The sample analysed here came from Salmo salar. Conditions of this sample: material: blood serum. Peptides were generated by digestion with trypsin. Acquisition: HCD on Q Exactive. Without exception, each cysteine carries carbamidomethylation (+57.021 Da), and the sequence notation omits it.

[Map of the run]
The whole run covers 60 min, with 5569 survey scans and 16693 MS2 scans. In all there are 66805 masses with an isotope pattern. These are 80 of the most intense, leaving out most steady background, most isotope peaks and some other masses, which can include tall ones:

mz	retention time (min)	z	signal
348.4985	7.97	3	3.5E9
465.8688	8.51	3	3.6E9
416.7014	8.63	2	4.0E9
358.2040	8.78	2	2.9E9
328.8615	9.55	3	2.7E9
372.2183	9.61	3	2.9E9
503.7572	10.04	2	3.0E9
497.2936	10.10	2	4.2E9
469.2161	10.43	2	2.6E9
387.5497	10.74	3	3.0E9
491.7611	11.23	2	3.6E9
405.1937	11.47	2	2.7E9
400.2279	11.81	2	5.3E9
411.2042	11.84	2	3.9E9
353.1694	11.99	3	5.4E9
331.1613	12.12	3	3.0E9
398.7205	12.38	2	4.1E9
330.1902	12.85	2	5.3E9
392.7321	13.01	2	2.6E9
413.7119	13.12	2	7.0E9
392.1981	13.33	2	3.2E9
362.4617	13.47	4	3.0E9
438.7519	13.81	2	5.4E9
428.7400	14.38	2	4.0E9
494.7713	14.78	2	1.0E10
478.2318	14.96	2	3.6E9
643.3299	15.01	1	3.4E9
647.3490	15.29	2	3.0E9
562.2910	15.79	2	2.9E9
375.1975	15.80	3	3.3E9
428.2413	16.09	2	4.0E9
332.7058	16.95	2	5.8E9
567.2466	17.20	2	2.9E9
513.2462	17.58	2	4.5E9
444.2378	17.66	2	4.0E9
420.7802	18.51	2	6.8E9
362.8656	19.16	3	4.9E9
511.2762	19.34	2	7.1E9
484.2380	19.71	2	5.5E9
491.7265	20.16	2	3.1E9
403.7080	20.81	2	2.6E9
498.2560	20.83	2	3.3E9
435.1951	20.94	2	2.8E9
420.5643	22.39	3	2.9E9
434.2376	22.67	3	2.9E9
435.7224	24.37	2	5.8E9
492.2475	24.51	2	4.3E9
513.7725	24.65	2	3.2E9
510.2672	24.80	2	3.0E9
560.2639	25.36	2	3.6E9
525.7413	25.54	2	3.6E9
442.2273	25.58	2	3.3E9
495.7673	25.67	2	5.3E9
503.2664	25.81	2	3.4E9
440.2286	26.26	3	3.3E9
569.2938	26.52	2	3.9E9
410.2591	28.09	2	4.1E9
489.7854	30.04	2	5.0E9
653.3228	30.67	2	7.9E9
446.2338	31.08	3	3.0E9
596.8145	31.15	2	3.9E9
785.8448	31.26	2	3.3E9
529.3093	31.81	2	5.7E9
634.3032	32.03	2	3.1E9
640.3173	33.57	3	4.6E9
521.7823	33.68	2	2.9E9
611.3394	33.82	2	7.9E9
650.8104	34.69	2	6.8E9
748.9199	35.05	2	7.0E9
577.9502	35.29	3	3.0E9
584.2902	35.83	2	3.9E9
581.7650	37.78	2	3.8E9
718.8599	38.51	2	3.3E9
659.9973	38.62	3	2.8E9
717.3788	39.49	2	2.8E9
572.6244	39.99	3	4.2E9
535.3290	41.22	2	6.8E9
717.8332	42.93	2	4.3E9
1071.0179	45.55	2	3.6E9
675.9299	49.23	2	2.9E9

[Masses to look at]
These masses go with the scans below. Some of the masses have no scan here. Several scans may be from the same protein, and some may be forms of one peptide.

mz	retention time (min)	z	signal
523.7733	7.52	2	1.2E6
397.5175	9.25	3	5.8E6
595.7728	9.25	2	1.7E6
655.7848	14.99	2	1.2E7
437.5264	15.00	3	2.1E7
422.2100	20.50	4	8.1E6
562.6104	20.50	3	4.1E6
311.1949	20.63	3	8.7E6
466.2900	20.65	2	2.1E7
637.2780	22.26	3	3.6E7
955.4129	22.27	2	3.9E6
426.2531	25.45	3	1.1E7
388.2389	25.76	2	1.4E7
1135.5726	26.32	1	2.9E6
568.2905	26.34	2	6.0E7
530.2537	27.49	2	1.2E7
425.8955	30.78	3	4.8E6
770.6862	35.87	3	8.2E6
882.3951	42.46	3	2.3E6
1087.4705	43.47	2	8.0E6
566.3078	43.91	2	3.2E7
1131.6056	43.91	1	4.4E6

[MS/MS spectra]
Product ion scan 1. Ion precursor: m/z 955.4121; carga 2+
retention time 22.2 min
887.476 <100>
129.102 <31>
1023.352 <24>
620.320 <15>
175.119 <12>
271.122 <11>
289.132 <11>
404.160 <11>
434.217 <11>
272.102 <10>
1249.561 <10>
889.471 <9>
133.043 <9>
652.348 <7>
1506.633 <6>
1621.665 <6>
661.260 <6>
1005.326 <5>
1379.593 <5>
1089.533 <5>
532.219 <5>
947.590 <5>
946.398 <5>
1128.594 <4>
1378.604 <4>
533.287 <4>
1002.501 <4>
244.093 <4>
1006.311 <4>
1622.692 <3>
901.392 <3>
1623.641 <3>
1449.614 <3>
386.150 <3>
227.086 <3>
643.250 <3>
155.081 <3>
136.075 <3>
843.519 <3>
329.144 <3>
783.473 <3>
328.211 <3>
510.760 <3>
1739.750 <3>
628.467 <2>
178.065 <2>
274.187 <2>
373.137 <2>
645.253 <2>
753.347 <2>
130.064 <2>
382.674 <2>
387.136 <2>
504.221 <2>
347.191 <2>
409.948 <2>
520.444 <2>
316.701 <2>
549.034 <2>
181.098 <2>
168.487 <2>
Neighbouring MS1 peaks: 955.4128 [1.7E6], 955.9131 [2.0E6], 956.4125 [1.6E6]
Fragment assignments: {"y1 +R": 175.119, "y2 +V": 274.187, "y3 +C": 434.217, "y4 +V": 533.287, "y5 +S": 620.320, "y8 +PGL": 887.476, "y9 +D": 1002.501, "y10 +S": 1089.533, "y11 +C": 1249.561, "y12 +E": 1378.604, "b2 +CK": 289.132, "b3 +D": 404.160, "b5 +GA": 532.219, "b6 +E": 661.260, "b9 +CSD": 1023.352, "b2-H2O": 271.122, "b2-NH3": 272.102, "b3-H2O": 386.150, "b3-NH3": 387.136, "b6-H2O": 643.250, "b9-H2O": 1005.326, "b9-NH3": 1006.311, "a1": 133.043, "a5": 504.221, "p-H2O++": 946.398, "internal PG": 155.081, "internal DGA": 244.093, "internal DGAE": 373.137}
Sequences that fit:
  CKDGAECSDPGLSVCVR | 99%
From: Complement component C7 (CO7, B5X0R1)

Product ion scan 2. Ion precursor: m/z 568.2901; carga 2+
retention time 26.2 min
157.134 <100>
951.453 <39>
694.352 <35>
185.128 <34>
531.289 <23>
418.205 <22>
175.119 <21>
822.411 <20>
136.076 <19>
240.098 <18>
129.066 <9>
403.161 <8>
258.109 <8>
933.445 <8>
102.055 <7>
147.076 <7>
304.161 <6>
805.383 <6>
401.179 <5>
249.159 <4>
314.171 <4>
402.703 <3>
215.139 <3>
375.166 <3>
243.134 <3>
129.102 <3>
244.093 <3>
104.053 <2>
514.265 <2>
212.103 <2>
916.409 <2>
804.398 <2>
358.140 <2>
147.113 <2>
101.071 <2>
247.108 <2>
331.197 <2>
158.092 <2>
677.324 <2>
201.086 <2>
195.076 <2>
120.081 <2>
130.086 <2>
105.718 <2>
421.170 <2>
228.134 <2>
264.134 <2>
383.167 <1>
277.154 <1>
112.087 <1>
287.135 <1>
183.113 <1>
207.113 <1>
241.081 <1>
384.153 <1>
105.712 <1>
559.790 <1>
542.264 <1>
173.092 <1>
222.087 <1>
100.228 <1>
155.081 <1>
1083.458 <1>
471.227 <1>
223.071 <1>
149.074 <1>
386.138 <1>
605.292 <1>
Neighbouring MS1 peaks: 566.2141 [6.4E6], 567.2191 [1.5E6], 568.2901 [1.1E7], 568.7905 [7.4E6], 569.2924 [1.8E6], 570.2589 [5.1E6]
Fragment assignments: {"y1 +R": 175.119, "y2 +E": 304.161, "y3 +N": 418.205, "y4 +L": 531.289, "y5 +Y": 694.352, "y6 +Q": 822.411, "y7 +E": 951.453, "b2 +AI": 185.128, "b3 +E": 314.171, "b5 +QY": 605.292, "y1-NH3": 158.092, "y2-NH3": 287.135, "y3-NH3": 401.179, "y4-NH3": 514.265, "y5-NH3": 677.324, "y6-H2O": 804.398, "y6-NH3": 805.383, "y6-H2O++": 402.703, "y7-H2O": 933.445, "a2": 157.134, "internal IE-CO": 215.139, "internal LN": 228.134, "internal EQ-H2O": 240.098, "internal IE": 243.134, "internal NE": 244.093, "internal YL-CO": 249.159, "internal EQ": 258.109, "internal YL": 277.154, "internal EQY-H2O": 403.161, "internal EQY": 421.170, "imm Q": 101.071, "imm E": 102.055, "imm R-NH3": 112.087, "imm Y": 136.076}
Sequences that fit:
  AIEQYLNER | 99%
From: Complement component C7 (CO7, B5X0R1)

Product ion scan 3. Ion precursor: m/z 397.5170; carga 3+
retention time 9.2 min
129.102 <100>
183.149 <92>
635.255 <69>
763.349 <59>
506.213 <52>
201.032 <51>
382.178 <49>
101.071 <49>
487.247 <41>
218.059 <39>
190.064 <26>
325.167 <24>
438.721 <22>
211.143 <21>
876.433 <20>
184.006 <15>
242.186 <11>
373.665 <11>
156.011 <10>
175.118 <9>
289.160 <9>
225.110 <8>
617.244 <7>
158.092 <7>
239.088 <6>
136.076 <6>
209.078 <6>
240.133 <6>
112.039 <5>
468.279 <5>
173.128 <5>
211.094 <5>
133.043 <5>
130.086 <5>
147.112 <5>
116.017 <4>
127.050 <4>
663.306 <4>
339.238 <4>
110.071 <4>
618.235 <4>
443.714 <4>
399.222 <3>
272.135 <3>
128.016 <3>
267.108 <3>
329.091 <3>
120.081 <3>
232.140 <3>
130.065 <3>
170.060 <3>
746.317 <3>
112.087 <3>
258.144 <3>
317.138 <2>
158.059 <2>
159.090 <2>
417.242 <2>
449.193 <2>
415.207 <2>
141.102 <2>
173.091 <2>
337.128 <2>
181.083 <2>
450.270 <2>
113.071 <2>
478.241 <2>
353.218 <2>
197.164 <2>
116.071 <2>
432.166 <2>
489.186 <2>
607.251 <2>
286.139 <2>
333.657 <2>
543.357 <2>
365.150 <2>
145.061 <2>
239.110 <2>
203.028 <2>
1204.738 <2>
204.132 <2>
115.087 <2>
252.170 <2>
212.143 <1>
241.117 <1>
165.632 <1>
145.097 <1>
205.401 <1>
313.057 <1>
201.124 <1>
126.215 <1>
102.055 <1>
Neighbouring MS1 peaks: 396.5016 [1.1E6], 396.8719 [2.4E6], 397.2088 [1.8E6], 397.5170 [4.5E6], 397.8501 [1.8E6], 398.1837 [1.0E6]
Fragment assignments: {"y1 +R": 175.118, "y2 +G": 232.140, "y3 +G": 289.160, "y4 +C": 449.193, "y5 +G": 506.213, "y6 +E": 635.255, "y7 +K": 763.349, "y7++": 382.178, "y8 +L": 876.433, "y8++": 438.721, "y9++ +P": 487.247, "y9+++": 325.167, "b2 +GC": 218.059, "y1-NH3": 158.092, "y3-NH3": 272.135, "y4-NH3": 432.166, "y5-NH3": 489.186, "y6-H2O": 617.244, "y6-NH3": 618.235, "y7-NH3": 746.317, "y7-NH3++": 373.665, "y9-H2O++": 478.241, "a2": 190.064, "internal PL-CO": 183.149, "internal PL": 211.143, "internal KE-H2O": 240.133, "internal LK": 242.186, "internal KE": 258.144, "internal PLK": 339.238, "internal PLKE": 468.279, "imm E": 102.055, "imm R-NH3": 112.087, "imm C(cam)": 133.043}
Sequences that fit:
  GCPLKEGCGGR | 99%
From: Complement component C7 (CO7, B5X0R1)

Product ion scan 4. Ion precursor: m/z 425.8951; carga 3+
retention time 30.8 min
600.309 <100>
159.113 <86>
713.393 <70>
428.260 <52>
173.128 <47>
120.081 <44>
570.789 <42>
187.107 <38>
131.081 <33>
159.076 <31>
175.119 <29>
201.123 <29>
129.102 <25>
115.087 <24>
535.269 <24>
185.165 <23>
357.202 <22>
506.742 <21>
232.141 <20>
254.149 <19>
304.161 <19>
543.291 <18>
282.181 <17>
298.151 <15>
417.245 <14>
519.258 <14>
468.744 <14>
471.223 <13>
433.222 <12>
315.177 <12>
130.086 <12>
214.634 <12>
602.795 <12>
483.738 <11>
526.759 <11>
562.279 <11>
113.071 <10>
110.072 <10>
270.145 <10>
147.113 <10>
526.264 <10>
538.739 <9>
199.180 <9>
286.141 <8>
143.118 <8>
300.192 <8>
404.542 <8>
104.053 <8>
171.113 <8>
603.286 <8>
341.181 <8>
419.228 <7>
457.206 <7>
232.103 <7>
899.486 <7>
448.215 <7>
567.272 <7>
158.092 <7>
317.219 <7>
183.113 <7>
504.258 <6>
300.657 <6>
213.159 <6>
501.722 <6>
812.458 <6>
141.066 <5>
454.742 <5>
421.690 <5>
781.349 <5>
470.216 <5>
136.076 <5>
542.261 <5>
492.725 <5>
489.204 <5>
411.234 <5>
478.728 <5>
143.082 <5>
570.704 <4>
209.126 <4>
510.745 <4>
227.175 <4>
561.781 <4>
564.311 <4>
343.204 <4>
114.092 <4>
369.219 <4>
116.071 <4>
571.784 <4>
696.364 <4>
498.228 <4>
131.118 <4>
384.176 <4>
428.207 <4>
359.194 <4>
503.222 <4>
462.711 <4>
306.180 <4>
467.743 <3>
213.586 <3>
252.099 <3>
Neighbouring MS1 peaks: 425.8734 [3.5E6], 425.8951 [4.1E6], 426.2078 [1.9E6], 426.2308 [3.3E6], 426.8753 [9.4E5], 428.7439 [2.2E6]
Fragment assignments: no ion series assigned
Sequences that fit: none found

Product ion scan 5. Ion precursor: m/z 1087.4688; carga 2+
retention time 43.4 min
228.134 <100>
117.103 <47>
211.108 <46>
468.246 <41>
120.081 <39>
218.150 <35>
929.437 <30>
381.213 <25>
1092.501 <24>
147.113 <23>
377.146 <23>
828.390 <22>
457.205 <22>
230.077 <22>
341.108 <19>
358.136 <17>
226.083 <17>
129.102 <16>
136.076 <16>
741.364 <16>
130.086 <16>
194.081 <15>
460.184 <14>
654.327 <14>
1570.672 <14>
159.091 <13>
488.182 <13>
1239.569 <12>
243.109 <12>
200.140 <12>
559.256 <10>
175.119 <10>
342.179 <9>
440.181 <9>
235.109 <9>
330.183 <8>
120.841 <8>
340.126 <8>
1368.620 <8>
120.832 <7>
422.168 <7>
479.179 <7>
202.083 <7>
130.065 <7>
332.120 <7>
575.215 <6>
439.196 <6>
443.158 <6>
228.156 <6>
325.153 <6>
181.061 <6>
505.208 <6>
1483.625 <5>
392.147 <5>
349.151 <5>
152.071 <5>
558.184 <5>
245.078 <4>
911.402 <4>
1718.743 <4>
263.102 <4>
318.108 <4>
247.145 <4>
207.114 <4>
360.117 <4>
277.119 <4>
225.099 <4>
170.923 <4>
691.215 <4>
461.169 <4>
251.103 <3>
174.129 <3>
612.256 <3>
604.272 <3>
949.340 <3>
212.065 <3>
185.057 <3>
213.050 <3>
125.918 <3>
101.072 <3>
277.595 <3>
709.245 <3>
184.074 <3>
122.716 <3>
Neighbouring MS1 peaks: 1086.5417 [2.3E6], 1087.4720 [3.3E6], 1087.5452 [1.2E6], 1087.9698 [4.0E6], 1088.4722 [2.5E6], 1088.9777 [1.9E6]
Fragment assignments: {"y1 +K": 147.113, "y2 +A": 218.150, "y3 +Y": 381.213, "y4 +S": 468.246, "y5 +W": 654.327, "y6 +S": 741.364, "y7 +S": 828.390, "y8 +T": 929.437, "y9 +Y": 1092.501, "y10 +F": 1239.569, "y11 +E": 1368.620, "y13 +SD": 1570.672, "b2 +VQ": 228.134, "b3 +N": 342.179, "b4 +D": 457.205, "b5 +F": 604.272, "y1-H2O": 129.102, "y1-NH3": 130.086, "b2-NH3": 211.108, "b3-NH3": 325.153, "b4-H2O": 439.196, "b4-NH3": 440.181, "a2": 200.140, "internal ND-CO": 202.083, "internal FS-CO": 207.114, "internal ND": 230.077, "internal FS": 235.109, "internal QN": 243.109, "internal DE": 245.078, "internal SY": 251.103, "internal DF": 263.102, "internal EF": 277.119, "internal QND": 358.136, "internal NDF": 377.146, "internal DEF": 392.147, "internal FSDE": 479.179, "internal QNDF": 505.208, "imm Q": 101.072, "imm F": 120.081, "imm Y": 136.076, "imm W": 159.091}
Sequences that fit:
  VQNDFSDEFYTSSWSYAK | 99%
From: Complement component C7 (CO7, B5X0R1)

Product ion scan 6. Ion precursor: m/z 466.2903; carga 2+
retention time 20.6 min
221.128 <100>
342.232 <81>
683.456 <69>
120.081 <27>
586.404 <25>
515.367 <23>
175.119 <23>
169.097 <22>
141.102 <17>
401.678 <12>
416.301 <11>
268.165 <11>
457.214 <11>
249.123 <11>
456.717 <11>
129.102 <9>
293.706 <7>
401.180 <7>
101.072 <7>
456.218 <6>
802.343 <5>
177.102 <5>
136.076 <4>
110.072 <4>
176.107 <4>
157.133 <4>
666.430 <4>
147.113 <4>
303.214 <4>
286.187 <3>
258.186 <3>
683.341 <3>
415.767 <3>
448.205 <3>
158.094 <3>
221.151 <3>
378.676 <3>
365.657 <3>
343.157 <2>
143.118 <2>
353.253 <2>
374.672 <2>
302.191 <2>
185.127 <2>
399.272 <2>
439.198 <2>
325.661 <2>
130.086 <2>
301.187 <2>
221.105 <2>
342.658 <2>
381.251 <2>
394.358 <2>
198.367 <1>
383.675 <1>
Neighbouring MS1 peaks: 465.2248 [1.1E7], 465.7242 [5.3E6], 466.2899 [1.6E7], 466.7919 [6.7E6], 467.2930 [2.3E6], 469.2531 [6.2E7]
Fragment assignments: {"y1 +R": 175.119, "y2 +K": 303.214, "y3 +I": 416.301, "y4 +V": 515.367, "y4++": 258.186, "y5 +A": 586.404, "y5++": 293.706, "y6 +P": 683.456, "y6++": 342.232, "y7++ +F": 415.767, "b2 +TF": 249.123, "y1-NH3": 158.094, "y2-NH3": 286.187, "y3-NH3": 399.272, "y6-NH3": 666.430, "a2": 221.128, "internal PA-CO": 141.102, "internal PA": 169.097, "internal PAV": 268.165, "internal PAVI": 381.251, "imm F": 120.081}
Sequences that fit:
  TFPAVIKR | 99%
From: Complement component C7 (CO7, B5X0R1)

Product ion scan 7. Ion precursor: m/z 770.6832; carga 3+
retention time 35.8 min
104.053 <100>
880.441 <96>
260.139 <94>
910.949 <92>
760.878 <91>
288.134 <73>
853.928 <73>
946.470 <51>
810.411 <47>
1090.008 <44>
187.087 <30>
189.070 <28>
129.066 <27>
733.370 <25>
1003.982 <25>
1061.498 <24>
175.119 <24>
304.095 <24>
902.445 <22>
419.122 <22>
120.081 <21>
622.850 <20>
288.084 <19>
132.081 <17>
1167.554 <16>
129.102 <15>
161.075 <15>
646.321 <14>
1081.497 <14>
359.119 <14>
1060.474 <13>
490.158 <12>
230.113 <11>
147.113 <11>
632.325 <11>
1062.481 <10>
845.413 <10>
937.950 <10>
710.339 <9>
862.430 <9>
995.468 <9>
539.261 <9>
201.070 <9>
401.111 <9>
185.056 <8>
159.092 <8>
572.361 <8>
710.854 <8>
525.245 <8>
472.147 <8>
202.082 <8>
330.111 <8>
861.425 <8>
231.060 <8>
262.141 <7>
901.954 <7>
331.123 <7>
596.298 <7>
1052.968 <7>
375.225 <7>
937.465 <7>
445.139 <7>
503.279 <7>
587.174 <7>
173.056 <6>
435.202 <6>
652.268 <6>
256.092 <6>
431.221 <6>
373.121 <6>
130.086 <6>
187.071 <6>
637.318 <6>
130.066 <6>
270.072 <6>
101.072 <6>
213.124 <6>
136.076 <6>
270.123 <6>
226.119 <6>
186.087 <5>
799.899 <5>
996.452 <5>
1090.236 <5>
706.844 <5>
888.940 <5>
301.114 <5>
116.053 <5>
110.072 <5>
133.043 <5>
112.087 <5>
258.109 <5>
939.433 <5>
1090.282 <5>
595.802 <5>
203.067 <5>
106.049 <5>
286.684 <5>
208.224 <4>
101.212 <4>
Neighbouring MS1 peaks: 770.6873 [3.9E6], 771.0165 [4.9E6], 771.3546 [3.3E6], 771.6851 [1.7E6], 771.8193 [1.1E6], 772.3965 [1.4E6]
Fragment assignments: {"y1 +R": 175.119, "y5": 572.361, "y5++": 286.684, "y7 +CE": 861.425, "y7++": 431.221, "y9++ +SE": 539.261, "y10++ +L": 595.802, "y11++ +T": 646.321, "y13++ +TQ": 760.878, "y14++ +V": 810.411, "y15++ +S": 853.928, "y16++ +N": 910.949, "y17++ +A": 946.470, "y18++ +D": 1003.982, "y19++ +D": 1061.498, "y20++ +G": 1090.008, "b2 +MG": 189.070, "b3 +D": 304.095, "b4 +D": 419.122, "b5 +A": 490.158, "y9-NH3": 1060.474, "y11-H2O++": 637.318, "y15-NH3++": 845.413, "y16-H2O++": 901.954, "y16-NH3++": 902.445, "y17-H2O++": 937.465, "y17-NH3++": 937.950, "y18-NH3++": 995.468, "y19-NH3++": 1052.968, "y20-NH3++": 1081.497, "b4-H2O": 401.111, "b5-H2O": 472.147, "b6-NH3": 587.174, "a2": 161.075, "internal AG": 129.066, "internal GD": 173.056, "internal AN": 186.087, "internal DA": 187.071, "internal NS": 202.082, "internal DD-CO": 203.067, "internal TQ": 230.113, "internal DD": 231.060, "internal EAG": 258.109, "internal GDD": 288.084, "internal DAN": 301.114, "internal GDDA": 359.119, "imm Q": 101.072, "imm M": 104.053, "imm R-NH3": 112.087, "imm C(cam)": 133.043}
Sequences that fit:
  MGDDANSVTQTLSECEAGLRR | 99%
From: Complement component C7 (CO7, B5X0R1)

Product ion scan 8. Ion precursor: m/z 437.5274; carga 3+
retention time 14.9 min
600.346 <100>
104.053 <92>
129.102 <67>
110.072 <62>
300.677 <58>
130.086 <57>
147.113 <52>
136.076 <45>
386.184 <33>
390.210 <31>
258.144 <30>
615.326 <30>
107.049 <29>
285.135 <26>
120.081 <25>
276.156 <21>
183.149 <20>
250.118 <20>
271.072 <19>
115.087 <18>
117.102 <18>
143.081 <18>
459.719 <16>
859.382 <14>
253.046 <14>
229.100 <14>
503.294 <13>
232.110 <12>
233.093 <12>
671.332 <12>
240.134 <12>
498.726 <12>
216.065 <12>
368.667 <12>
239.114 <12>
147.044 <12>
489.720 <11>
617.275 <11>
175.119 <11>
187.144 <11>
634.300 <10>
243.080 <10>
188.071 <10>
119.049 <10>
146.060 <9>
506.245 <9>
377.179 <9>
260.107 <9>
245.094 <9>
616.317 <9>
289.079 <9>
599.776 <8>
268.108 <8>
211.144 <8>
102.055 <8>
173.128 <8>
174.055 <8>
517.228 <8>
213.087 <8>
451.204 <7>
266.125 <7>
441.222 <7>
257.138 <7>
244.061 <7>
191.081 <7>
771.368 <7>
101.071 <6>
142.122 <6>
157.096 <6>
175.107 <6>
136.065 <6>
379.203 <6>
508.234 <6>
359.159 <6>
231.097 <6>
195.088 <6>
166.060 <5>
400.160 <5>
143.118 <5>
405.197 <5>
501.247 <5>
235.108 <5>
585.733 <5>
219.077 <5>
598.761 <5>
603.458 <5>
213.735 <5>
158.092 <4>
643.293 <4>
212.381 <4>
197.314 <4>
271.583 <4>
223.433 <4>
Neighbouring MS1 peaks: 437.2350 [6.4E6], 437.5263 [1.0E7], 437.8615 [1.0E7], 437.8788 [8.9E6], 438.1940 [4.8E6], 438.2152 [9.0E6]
Fragment assignments: {"y1 +K": 147.113, "y2 +E": 276.156, "y3 +E": 405.197, "y4 +T": 506.245, "y5 +Q": 634.300, "y6 +H": 771.368, "y6++": 386.184, "y7++ +F": 459.719, "y8++ +D": 517.228, "y9++ +Y": 598.761, "y1-H2O": 129.102, "y1-NH3": 130.086, "y2-H2O": 258.144, "y5-NH3": 617.275, "y6-H2O++": 377.179, "y7-NH3++": 451.204, "y8-H2O++": 508.234, "b2-H2O": 260.107, "a2": 250.118, "internal DFH": 400.160, "imm Q": 101.071, "imm E": 102.055, "imm H": 110.072, "imm F": 120.081, "imm Y": 136.076}
Sequences that fit:
  NYDFHQTEEK | 99%
From: Complement component C7 (CO7, B5X0R1)

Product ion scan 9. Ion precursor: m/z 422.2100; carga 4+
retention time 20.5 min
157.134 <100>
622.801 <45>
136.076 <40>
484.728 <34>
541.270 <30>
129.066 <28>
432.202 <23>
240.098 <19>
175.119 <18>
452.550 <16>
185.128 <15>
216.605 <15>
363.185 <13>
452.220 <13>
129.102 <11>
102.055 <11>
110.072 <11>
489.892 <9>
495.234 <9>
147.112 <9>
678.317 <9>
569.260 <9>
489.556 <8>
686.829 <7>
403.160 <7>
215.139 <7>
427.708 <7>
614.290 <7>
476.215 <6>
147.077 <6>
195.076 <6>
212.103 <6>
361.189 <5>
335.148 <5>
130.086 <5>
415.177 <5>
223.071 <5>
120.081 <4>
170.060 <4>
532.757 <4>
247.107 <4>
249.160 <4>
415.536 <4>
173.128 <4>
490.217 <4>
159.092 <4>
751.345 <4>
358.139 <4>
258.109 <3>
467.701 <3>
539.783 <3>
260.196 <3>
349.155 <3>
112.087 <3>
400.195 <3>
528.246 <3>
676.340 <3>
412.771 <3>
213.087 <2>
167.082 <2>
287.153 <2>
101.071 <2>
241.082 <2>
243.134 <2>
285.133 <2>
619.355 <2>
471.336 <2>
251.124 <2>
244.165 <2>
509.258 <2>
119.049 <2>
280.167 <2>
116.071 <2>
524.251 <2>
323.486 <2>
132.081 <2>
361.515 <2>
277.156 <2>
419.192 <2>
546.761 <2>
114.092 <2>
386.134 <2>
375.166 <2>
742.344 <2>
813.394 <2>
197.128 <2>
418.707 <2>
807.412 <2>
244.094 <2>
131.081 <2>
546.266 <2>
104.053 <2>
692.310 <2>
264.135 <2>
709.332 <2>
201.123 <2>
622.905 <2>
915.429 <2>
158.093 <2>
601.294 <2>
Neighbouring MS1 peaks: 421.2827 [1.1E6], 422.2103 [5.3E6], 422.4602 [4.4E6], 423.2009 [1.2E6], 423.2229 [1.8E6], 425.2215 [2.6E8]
Fragment assignments: {"y1 +R": 175.119, "y2 +C": 335.148, "y3 +P": 432.202, "y3++": 216.605, "y4 +H": 569.260, "y4++": 285.133, "y5++ +R": 363.185, "y6++ +E": 427.708, "y7++ +N": 484.728, "y7+++": 323.486, "y8++ +L": 541.270, "y9++ +Y": 622.801, "y9+++": 415.536, "y10++ +Q": 686.829, "y11++ +E": 751.345, "b2 +AI": 185.128, "b11++": 676.340, "y1-NH3": 158.093, "y3-NH3": 415.177, "y6-NH3++": 419.192, "y7-NH3++": 476.215, "y8-NH3++": 532.757, "y9-NH3++": 614.290, "y10-NH3++": 678.317, "y11-H2O++": 742.344, "a2": 157.134, "internal IE-CO": 215.139, "internal EQ-H2O": 240.098, "internal IE": 243.134, "internal NE": 244.094, "internal YL-CO": 249.160, "internal EQ": 258.109, "internal YL": 277.156, "internal NER": 400.195, "imm Q": 101.071, "imm E": 102.055, "imm H": 110.072, "imm R-NH3": 112.087, "imm Y": 136.076}
Sequences that fit:
  AIEQYLNERHPCR | 99%
From: Complement component C7 (CO7, B5X0R1)

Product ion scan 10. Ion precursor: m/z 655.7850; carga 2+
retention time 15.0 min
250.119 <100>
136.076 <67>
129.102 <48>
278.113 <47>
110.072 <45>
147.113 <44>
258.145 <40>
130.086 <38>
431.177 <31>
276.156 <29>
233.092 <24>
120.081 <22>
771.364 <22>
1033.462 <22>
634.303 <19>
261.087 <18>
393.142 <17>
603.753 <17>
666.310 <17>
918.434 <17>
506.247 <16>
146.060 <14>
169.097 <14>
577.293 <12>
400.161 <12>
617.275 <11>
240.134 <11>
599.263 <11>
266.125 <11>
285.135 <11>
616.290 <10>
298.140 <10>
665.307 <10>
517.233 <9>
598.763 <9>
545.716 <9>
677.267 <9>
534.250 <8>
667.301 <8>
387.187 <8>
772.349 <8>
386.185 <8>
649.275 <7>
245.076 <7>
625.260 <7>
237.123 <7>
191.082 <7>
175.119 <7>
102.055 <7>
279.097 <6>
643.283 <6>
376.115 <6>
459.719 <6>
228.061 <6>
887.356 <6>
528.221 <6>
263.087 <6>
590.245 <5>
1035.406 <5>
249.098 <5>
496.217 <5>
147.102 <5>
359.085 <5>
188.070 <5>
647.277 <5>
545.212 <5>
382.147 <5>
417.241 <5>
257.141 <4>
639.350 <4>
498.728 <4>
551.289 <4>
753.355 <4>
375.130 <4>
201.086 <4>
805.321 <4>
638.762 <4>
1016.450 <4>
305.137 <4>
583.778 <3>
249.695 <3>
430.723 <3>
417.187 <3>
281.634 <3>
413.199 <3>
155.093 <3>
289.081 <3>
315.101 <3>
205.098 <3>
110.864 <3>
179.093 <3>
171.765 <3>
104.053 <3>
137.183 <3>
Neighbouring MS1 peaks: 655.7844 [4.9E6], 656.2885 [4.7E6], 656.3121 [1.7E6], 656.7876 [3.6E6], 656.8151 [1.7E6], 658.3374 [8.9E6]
The same neutral mass as scan 8, in a different charge state and at about the same time. Shared peaks include that scan's y2, y4, y5, y6, y6++, y7++, y8++ and y9++.
Fragment assignments: {"y1 +K": 147.113, "y2 +E": 276.156, "y4 +TE": 506.247, "y5 +Q": 634.303, "y6 +H": 771.364, "y6++": 386.185, "y7 +F": 918.434, "y7++": 459.719, "y8 +D": 1033.462, "y8++": 517.233, "y9++ +Y": 598.763, "b2 +NY": 278.113, "b3 +D": 393.142, "b5 +FH": 677.267, "b6 +Q": 805.321, "b8 +TE": 1035.406, "y1-H2O": 129.102, "y1-NH3": 130.086, "y2-H2O": 258.145, "y3-H2O": 387.187, "y5-H2O": 616.290, "y5-NH3": 617.275, "y6-H2O": 753.355, "y9-NH3++": 590.245, "b2-NH3": 261.087, "b3-H2O": 375.130, "b3-NH3": 376.115, "a2": 250.119, "a5": 649.275, "p-NH3++": 647.277, "internal FH-CO": 257.141, "internal HQ": 266.125, "internal YD": 279.097, "internal FH": 285.135, "internal DFH": 400.161, "internal HQTE": 496.217, "internal DFHQ": 528.221, "imm E": 102.055, "imm H": 110.072, "imm F": 120.081, "imm Y": 136.076, "y9++ isotope": 599.263}
Sequences that fit:
  NYDFHQTEEK | 99%
From: Complement component C7 (CO7, B5X0R1)

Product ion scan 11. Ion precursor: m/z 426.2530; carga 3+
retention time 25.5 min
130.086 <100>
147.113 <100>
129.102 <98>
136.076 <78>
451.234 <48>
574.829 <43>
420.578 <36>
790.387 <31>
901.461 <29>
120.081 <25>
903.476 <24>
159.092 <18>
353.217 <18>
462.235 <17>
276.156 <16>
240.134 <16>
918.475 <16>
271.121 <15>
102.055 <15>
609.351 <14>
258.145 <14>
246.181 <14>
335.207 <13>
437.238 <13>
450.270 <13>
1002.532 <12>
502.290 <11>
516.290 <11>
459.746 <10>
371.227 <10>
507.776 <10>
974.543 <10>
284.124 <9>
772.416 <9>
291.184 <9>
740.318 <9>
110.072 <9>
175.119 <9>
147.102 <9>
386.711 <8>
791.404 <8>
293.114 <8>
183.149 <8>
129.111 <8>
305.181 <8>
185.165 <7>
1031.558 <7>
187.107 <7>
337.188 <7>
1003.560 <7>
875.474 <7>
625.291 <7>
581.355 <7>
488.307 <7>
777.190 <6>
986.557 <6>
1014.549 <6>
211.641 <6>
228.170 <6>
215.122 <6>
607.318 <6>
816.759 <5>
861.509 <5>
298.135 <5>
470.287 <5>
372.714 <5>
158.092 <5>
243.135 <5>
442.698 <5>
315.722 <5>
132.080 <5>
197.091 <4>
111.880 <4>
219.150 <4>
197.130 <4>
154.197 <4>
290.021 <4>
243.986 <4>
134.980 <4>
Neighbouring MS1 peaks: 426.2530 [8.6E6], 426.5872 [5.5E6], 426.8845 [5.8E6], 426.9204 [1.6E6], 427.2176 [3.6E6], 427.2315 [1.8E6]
Fragment assignments: {"y1 +K": 147.113, "y2 +V": 246.181, "y4 +EL": 488.307, "y7 +PLY": 861.509, "y9++ +MR": 574.829, "b7++": 459.746, "b8 +L": 1031.558, "b8++": 516.290, "y1-H2O": 129.102, "y1-NH3": 130.086, "y2-H2O": 228.170, "b5-NH3": 609.351, "b5-NH3++": 305.181, "b6-NH3": 772.416, "b6-NH3++": 386.711, "b7-NH3": 901.461, "b7-NH3++": 451.234, "b8-NH3": 1014.549, "b8-NH3++": 507.776, "p-NH3+++": 420.578, "internal EL": 243.135, "internal YE": 293.114, "imm E": 102.055, "imm Y": 136.076}
Sequences that fit:
  KMRPLYELVK | 99%
From: Complement component C7 (CO7, B5X0R1)

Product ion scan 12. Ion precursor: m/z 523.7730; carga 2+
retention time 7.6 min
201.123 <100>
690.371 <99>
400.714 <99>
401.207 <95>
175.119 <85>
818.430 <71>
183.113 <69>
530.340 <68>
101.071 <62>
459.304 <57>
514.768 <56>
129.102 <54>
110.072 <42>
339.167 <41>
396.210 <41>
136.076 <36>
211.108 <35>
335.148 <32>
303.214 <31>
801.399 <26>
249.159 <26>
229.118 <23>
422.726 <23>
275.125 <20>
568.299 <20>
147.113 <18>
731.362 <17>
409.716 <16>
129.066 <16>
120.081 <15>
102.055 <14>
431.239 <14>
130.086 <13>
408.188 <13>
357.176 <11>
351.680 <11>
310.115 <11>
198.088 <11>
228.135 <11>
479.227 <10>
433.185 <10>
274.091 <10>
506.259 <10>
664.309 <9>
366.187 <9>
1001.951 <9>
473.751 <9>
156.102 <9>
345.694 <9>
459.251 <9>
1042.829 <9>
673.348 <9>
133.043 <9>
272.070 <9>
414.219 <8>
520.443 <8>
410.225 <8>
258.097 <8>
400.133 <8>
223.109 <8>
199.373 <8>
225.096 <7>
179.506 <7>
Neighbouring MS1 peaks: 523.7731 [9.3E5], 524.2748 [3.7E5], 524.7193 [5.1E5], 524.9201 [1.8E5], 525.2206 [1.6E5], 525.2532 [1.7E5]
Fragment assignments: {"y1 +R": 175.119, "y2 +K": 303.214, "y4 +GV": 459.304, "y5 +A": 530.340, "y6 +C": 690.371, "y7 +Q": 818.430, "y7++": 409.716, "y8++ +V": 459.251, "b2 +EV": 229.118, "b3 +Q": 357.176, "y6-NH3": 673.348, "y7-NH3": 801.399, "y7-NH3++": 401.207, "b2-H2O": 211.108, "b3-H2O": 339.167, "a1": 102.055, "a2": 201.123, "p-H2O++": 514.768, "internal AG": 129.066, "internal VQ": 228.135, "imm Q": 101.071, "imm C(cam)": 133.043}
Sequences that fit:
  EVQCAGVKR | 99%
From: Complement component C7 (CO7, B5X0R1)

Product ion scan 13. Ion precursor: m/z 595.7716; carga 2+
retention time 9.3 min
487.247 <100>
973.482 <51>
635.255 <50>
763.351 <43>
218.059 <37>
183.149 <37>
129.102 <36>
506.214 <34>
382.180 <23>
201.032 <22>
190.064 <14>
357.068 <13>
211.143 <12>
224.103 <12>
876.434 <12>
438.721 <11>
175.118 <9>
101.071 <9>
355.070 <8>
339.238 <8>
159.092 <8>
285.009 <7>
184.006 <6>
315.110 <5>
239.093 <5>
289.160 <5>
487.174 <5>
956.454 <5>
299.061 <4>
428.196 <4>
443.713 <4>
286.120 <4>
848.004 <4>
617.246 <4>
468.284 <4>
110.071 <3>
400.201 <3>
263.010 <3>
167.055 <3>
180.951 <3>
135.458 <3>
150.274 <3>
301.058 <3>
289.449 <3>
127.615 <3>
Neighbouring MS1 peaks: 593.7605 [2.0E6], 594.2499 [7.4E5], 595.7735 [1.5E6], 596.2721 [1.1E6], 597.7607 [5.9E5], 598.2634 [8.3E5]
Same neutral mass as scan 3, at another charge and at about the same time. The peaks in common include that scan's y3, y5, y6, y7, y7++, y8, y8++ and y9++.
Fragment assignments: {"y1 +R": 175.118, "y3 +GG": 289.160, "y5 +GC": 506.214, "y6 +E": 635.255, "y7 +K": 763.351, "y7++": 382.180, "y8 +L": 876.434, "y8++": 438.721, "y9 +P": 973.482, "y9++": 487.247, "b2 +GC": 218.059, "b3 +P": 315.110, "b4 +L": 428.196, "y6-H2O": 617.246, "y9-NH3": 956.454, "a2": 190.064, "a4": 400.201, "internal PL-CO": 183.149, "internal PL": 211.143, "internal PLK": 339.238, "internal PLKE": 468.284}
Sequences that fit:
  GCPLKEGCGGR | 99%
From: Complement component C7 (CO7, B5X0R1)

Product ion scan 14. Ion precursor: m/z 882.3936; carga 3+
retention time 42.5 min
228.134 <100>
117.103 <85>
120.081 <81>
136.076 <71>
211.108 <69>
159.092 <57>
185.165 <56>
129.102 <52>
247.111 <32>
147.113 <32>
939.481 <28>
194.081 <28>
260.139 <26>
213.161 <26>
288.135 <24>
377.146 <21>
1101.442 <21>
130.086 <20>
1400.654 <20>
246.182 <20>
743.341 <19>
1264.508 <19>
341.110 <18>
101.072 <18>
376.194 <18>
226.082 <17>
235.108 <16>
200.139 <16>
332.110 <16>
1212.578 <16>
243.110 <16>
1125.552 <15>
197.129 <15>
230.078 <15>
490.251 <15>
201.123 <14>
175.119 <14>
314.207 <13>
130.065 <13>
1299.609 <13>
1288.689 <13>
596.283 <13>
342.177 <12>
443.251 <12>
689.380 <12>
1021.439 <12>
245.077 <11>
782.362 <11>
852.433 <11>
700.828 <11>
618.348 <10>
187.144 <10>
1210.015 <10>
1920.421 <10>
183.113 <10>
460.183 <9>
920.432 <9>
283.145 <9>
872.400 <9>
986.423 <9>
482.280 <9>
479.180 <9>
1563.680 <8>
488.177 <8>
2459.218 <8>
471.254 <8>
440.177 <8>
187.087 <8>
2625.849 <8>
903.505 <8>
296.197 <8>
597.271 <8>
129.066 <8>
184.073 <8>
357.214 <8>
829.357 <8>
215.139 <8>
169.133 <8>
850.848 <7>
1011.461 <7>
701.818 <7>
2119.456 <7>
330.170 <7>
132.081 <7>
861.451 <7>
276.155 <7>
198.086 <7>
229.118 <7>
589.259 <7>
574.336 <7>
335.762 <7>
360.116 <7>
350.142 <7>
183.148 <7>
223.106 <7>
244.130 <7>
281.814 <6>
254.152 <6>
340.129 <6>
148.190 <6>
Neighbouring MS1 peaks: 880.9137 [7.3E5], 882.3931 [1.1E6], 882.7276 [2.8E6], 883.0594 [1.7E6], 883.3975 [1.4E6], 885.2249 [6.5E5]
Relative to scan 5, this peptide measures about 471.24 Da heavier. Recurring here: that scan's b2, b3 and y1. Moved by the same mass: scan 5's y2 to 689.380 (y6 here), y3 to 852.433 (y7 here), y4 to 939.481 (y8 here), y5 to 1125.552 (y9 here), y6 to 1212.578 (y10 here).
Fragment assignments: {"y1 +K": 147.113, "y2 +V": 246.182, "y4 +DE": 490.251, "y5 +K": 618.348, "y6 +A": 689.380, "y7 +Y": 852.433, "y8 +S": 939.481, "y9 +W": 1125.552, "y10 +S": 1212.578, "y11 +S": 1299.609, "y12 +T": 1400.654, "y12++": 700.828, "y13++ +Y": 782.362, "y15++ +EF": 920.432, "y17++ +SD": 1021.439, "b2 +VQ": 228.134, "b3 +N": 342.177, "y1-H2O": 129.102, "y1-NH3": 130.086, "y3-H2O": 357.214, "b2-NH3": 211.108, "b4-NH3": 440.177, "a2": 200.139, "internal SDE": 332.110, "internal NDF": 377.146, "imm Q": 101.072, "imm F": 120.081, "imm Y": 136.076, "imm W": 159.092}
Sequences that fit:
  VQNDFSDEFYTSSWSYAKDEVK | 99%
From: Complement component C7 (CO7, B5X0R1)

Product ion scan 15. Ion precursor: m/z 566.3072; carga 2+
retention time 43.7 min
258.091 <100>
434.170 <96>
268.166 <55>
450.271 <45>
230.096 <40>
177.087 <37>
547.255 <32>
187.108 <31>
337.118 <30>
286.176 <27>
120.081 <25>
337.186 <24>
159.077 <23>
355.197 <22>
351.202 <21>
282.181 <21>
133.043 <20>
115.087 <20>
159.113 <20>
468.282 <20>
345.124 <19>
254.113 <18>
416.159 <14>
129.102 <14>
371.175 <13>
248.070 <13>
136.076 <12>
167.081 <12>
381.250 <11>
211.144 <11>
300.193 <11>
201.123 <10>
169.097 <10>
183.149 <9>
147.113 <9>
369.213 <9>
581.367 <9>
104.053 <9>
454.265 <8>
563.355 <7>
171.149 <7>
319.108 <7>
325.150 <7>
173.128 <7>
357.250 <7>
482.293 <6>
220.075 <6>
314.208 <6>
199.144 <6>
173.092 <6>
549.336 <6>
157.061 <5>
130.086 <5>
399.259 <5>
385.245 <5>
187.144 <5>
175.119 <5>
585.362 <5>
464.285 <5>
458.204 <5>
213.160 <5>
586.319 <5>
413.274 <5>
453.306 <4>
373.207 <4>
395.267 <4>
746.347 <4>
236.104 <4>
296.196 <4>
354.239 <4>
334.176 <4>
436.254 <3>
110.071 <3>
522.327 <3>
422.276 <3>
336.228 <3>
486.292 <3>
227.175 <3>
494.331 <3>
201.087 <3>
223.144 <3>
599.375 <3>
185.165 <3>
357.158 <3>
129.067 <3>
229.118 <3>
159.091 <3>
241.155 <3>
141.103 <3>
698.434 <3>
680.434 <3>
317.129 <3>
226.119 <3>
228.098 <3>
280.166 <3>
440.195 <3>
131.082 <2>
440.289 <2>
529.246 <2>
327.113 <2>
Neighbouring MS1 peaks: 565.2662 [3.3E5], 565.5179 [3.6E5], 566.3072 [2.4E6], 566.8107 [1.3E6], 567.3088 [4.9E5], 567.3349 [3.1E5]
Fragment assignments: {"y2 +SA": 177.087, "y3 +C": 337.118, "y4 +P": 434.170, "y5 +L": 547.255, "b2 +VS": 187.108, "b3 +V": 286.176, "b4 +V": 385.245, "b6 +SI": 585.362, "y2-H2O": 159.077, "y3-H2O": 319.108, "y4-H2O": 416.159, "y5-H2O": 529.246, "b2-H2O": 169.097, "b3-H2O": 268.166, "b5-H2O": 454.265, "b7-H2O": 680.434, "a2": 159.113, "a4": 357.250, "internal VSI-H2O": 282.181, "internal SIL-H2O": 296.196, "internal VSI": 300.193, "internal SIL": 314.208, "internal PCS-H2O": 327.113, "internal PCS": 345.124, "internal LPC": 371.175, "internal SVVS": 373.207, "internal VVSI": 399.259, "internal VSIL": 413.274, "internal LPCS": 458.204, "imm C(cam)": 133.043}
Sequences that fit:
  VSVVSILPCSA | 99%
From: Complement component C7 (CO7, B5X0R1)

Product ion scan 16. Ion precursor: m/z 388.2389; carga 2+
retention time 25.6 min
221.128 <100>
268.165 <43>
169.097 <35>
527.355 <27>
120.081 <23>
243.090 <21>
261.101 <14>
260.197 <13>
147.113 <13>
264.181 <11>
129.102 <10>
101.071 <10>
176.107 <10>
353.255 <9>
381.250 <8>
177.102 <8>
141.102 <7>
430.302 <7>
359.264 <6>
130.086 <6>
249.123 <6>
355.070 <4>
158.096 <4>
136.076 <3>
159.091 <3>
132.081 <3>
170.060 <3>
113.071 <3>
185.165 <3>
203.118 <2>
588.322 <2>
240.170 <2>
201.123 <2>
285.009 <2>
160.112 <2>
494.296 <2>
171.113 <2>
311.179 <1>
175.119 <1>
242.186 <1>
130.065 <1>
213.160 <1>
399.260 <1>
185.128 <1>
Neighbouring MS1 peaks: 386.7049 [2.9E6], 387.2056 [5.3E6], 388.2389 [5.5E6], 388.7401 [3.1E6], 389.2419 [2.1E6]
Against scan 6, the neutral mass is about 156.10 Da lighter. Recurring here: that scan's b2. Moved by the same mass: that scan's y2 to 147.113 (y1 here), y3 to 260.197 (y2 here), y4 to 359.264 (y3 here), y5 to 430.302 (y4 here), y6 to 527.355 (y5 here).
Fragment assignments: {"y1 +K": 147.113, "y2 +I": 260.197, "y3 +V": 359.264, "y4 +A": 430.302, "y5 +P": 527.355, "y5++": 264.181, "b2 +TF": 249.123, "y1-H2O": 129.102, "y1-NH3": 130.086, "y2-H2O": 242.186, "a2": 221.128, "internal PA-CO": 141.102, "internal PA": 169.097, "internal AV": 171.113, "internal VI-CO": 185.165, "internal VI": 213.160, "internal PAV": 268.165, "internal PAVI": 381.250, "imm F": 120.081}
Sequences that fit:
  TFPAVIK | 98%
From: Complement component C7 (CO7, B5X0R1)

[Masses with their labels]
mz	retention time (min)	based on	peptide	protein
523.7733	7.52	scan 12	EVQCAGVKR	CO7
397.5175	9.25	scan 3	GCPLKEGCGGR	CO7
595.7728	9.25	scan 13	GCPLKEGCGGR	CO7
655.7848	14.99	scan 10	NYDFHQTEEK	CO7
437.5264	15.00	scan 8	NYDFHQTEEK	CO7
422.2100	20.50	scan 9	AIEQYLNERHPCR	CO7
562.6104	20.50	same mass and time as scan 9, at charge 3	AIEQYLNERHPCR	CO7
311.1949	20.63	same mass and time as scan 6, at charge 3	TFPAVIKR	CO7
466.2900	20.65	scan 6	TFPAVIKR	CO7
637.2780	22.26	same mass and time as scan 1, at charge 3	CKDGAECSDPGLSVCVR	CO7
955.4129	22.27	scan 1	CKDGAECSDPGLSVCVR	CO7
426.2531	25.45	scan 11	KMRPLYELVK	CO7
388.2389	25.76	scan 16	TFPAVIK	CO7
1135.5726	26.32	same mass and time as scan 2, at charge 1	AIEQYLNER	CO7
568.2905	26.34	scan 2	AIEQYLNER	CO7
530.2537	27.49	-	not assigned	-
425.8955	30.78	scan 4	not assigned	-
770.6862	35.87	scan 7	MGDDANSVTQTLSECEAGLRR	CO7
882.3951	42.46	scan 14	VQNDFSDEFYTSSWSYAKDEVK	CO7
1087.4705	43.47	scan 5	VQNDFSDEFYTSSWSYAK	CO7
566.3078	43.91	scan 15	VSVVSILPCSA	CO7
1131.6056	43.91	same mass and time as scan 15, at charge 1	VSVVSILPCSA	CO7

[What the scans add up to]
- Scans 1, 2, 3, 5, 6, 7, 8, 9, 10, 11, 12, 13, 14, 15 and 16: 13 peptides of Complement component C7 (CO7, B5X0R1). These scans cover residues 81-91, 195-216, 229-238, 409-435, 441-453, 792-829 and 835-845 of its 845 residues.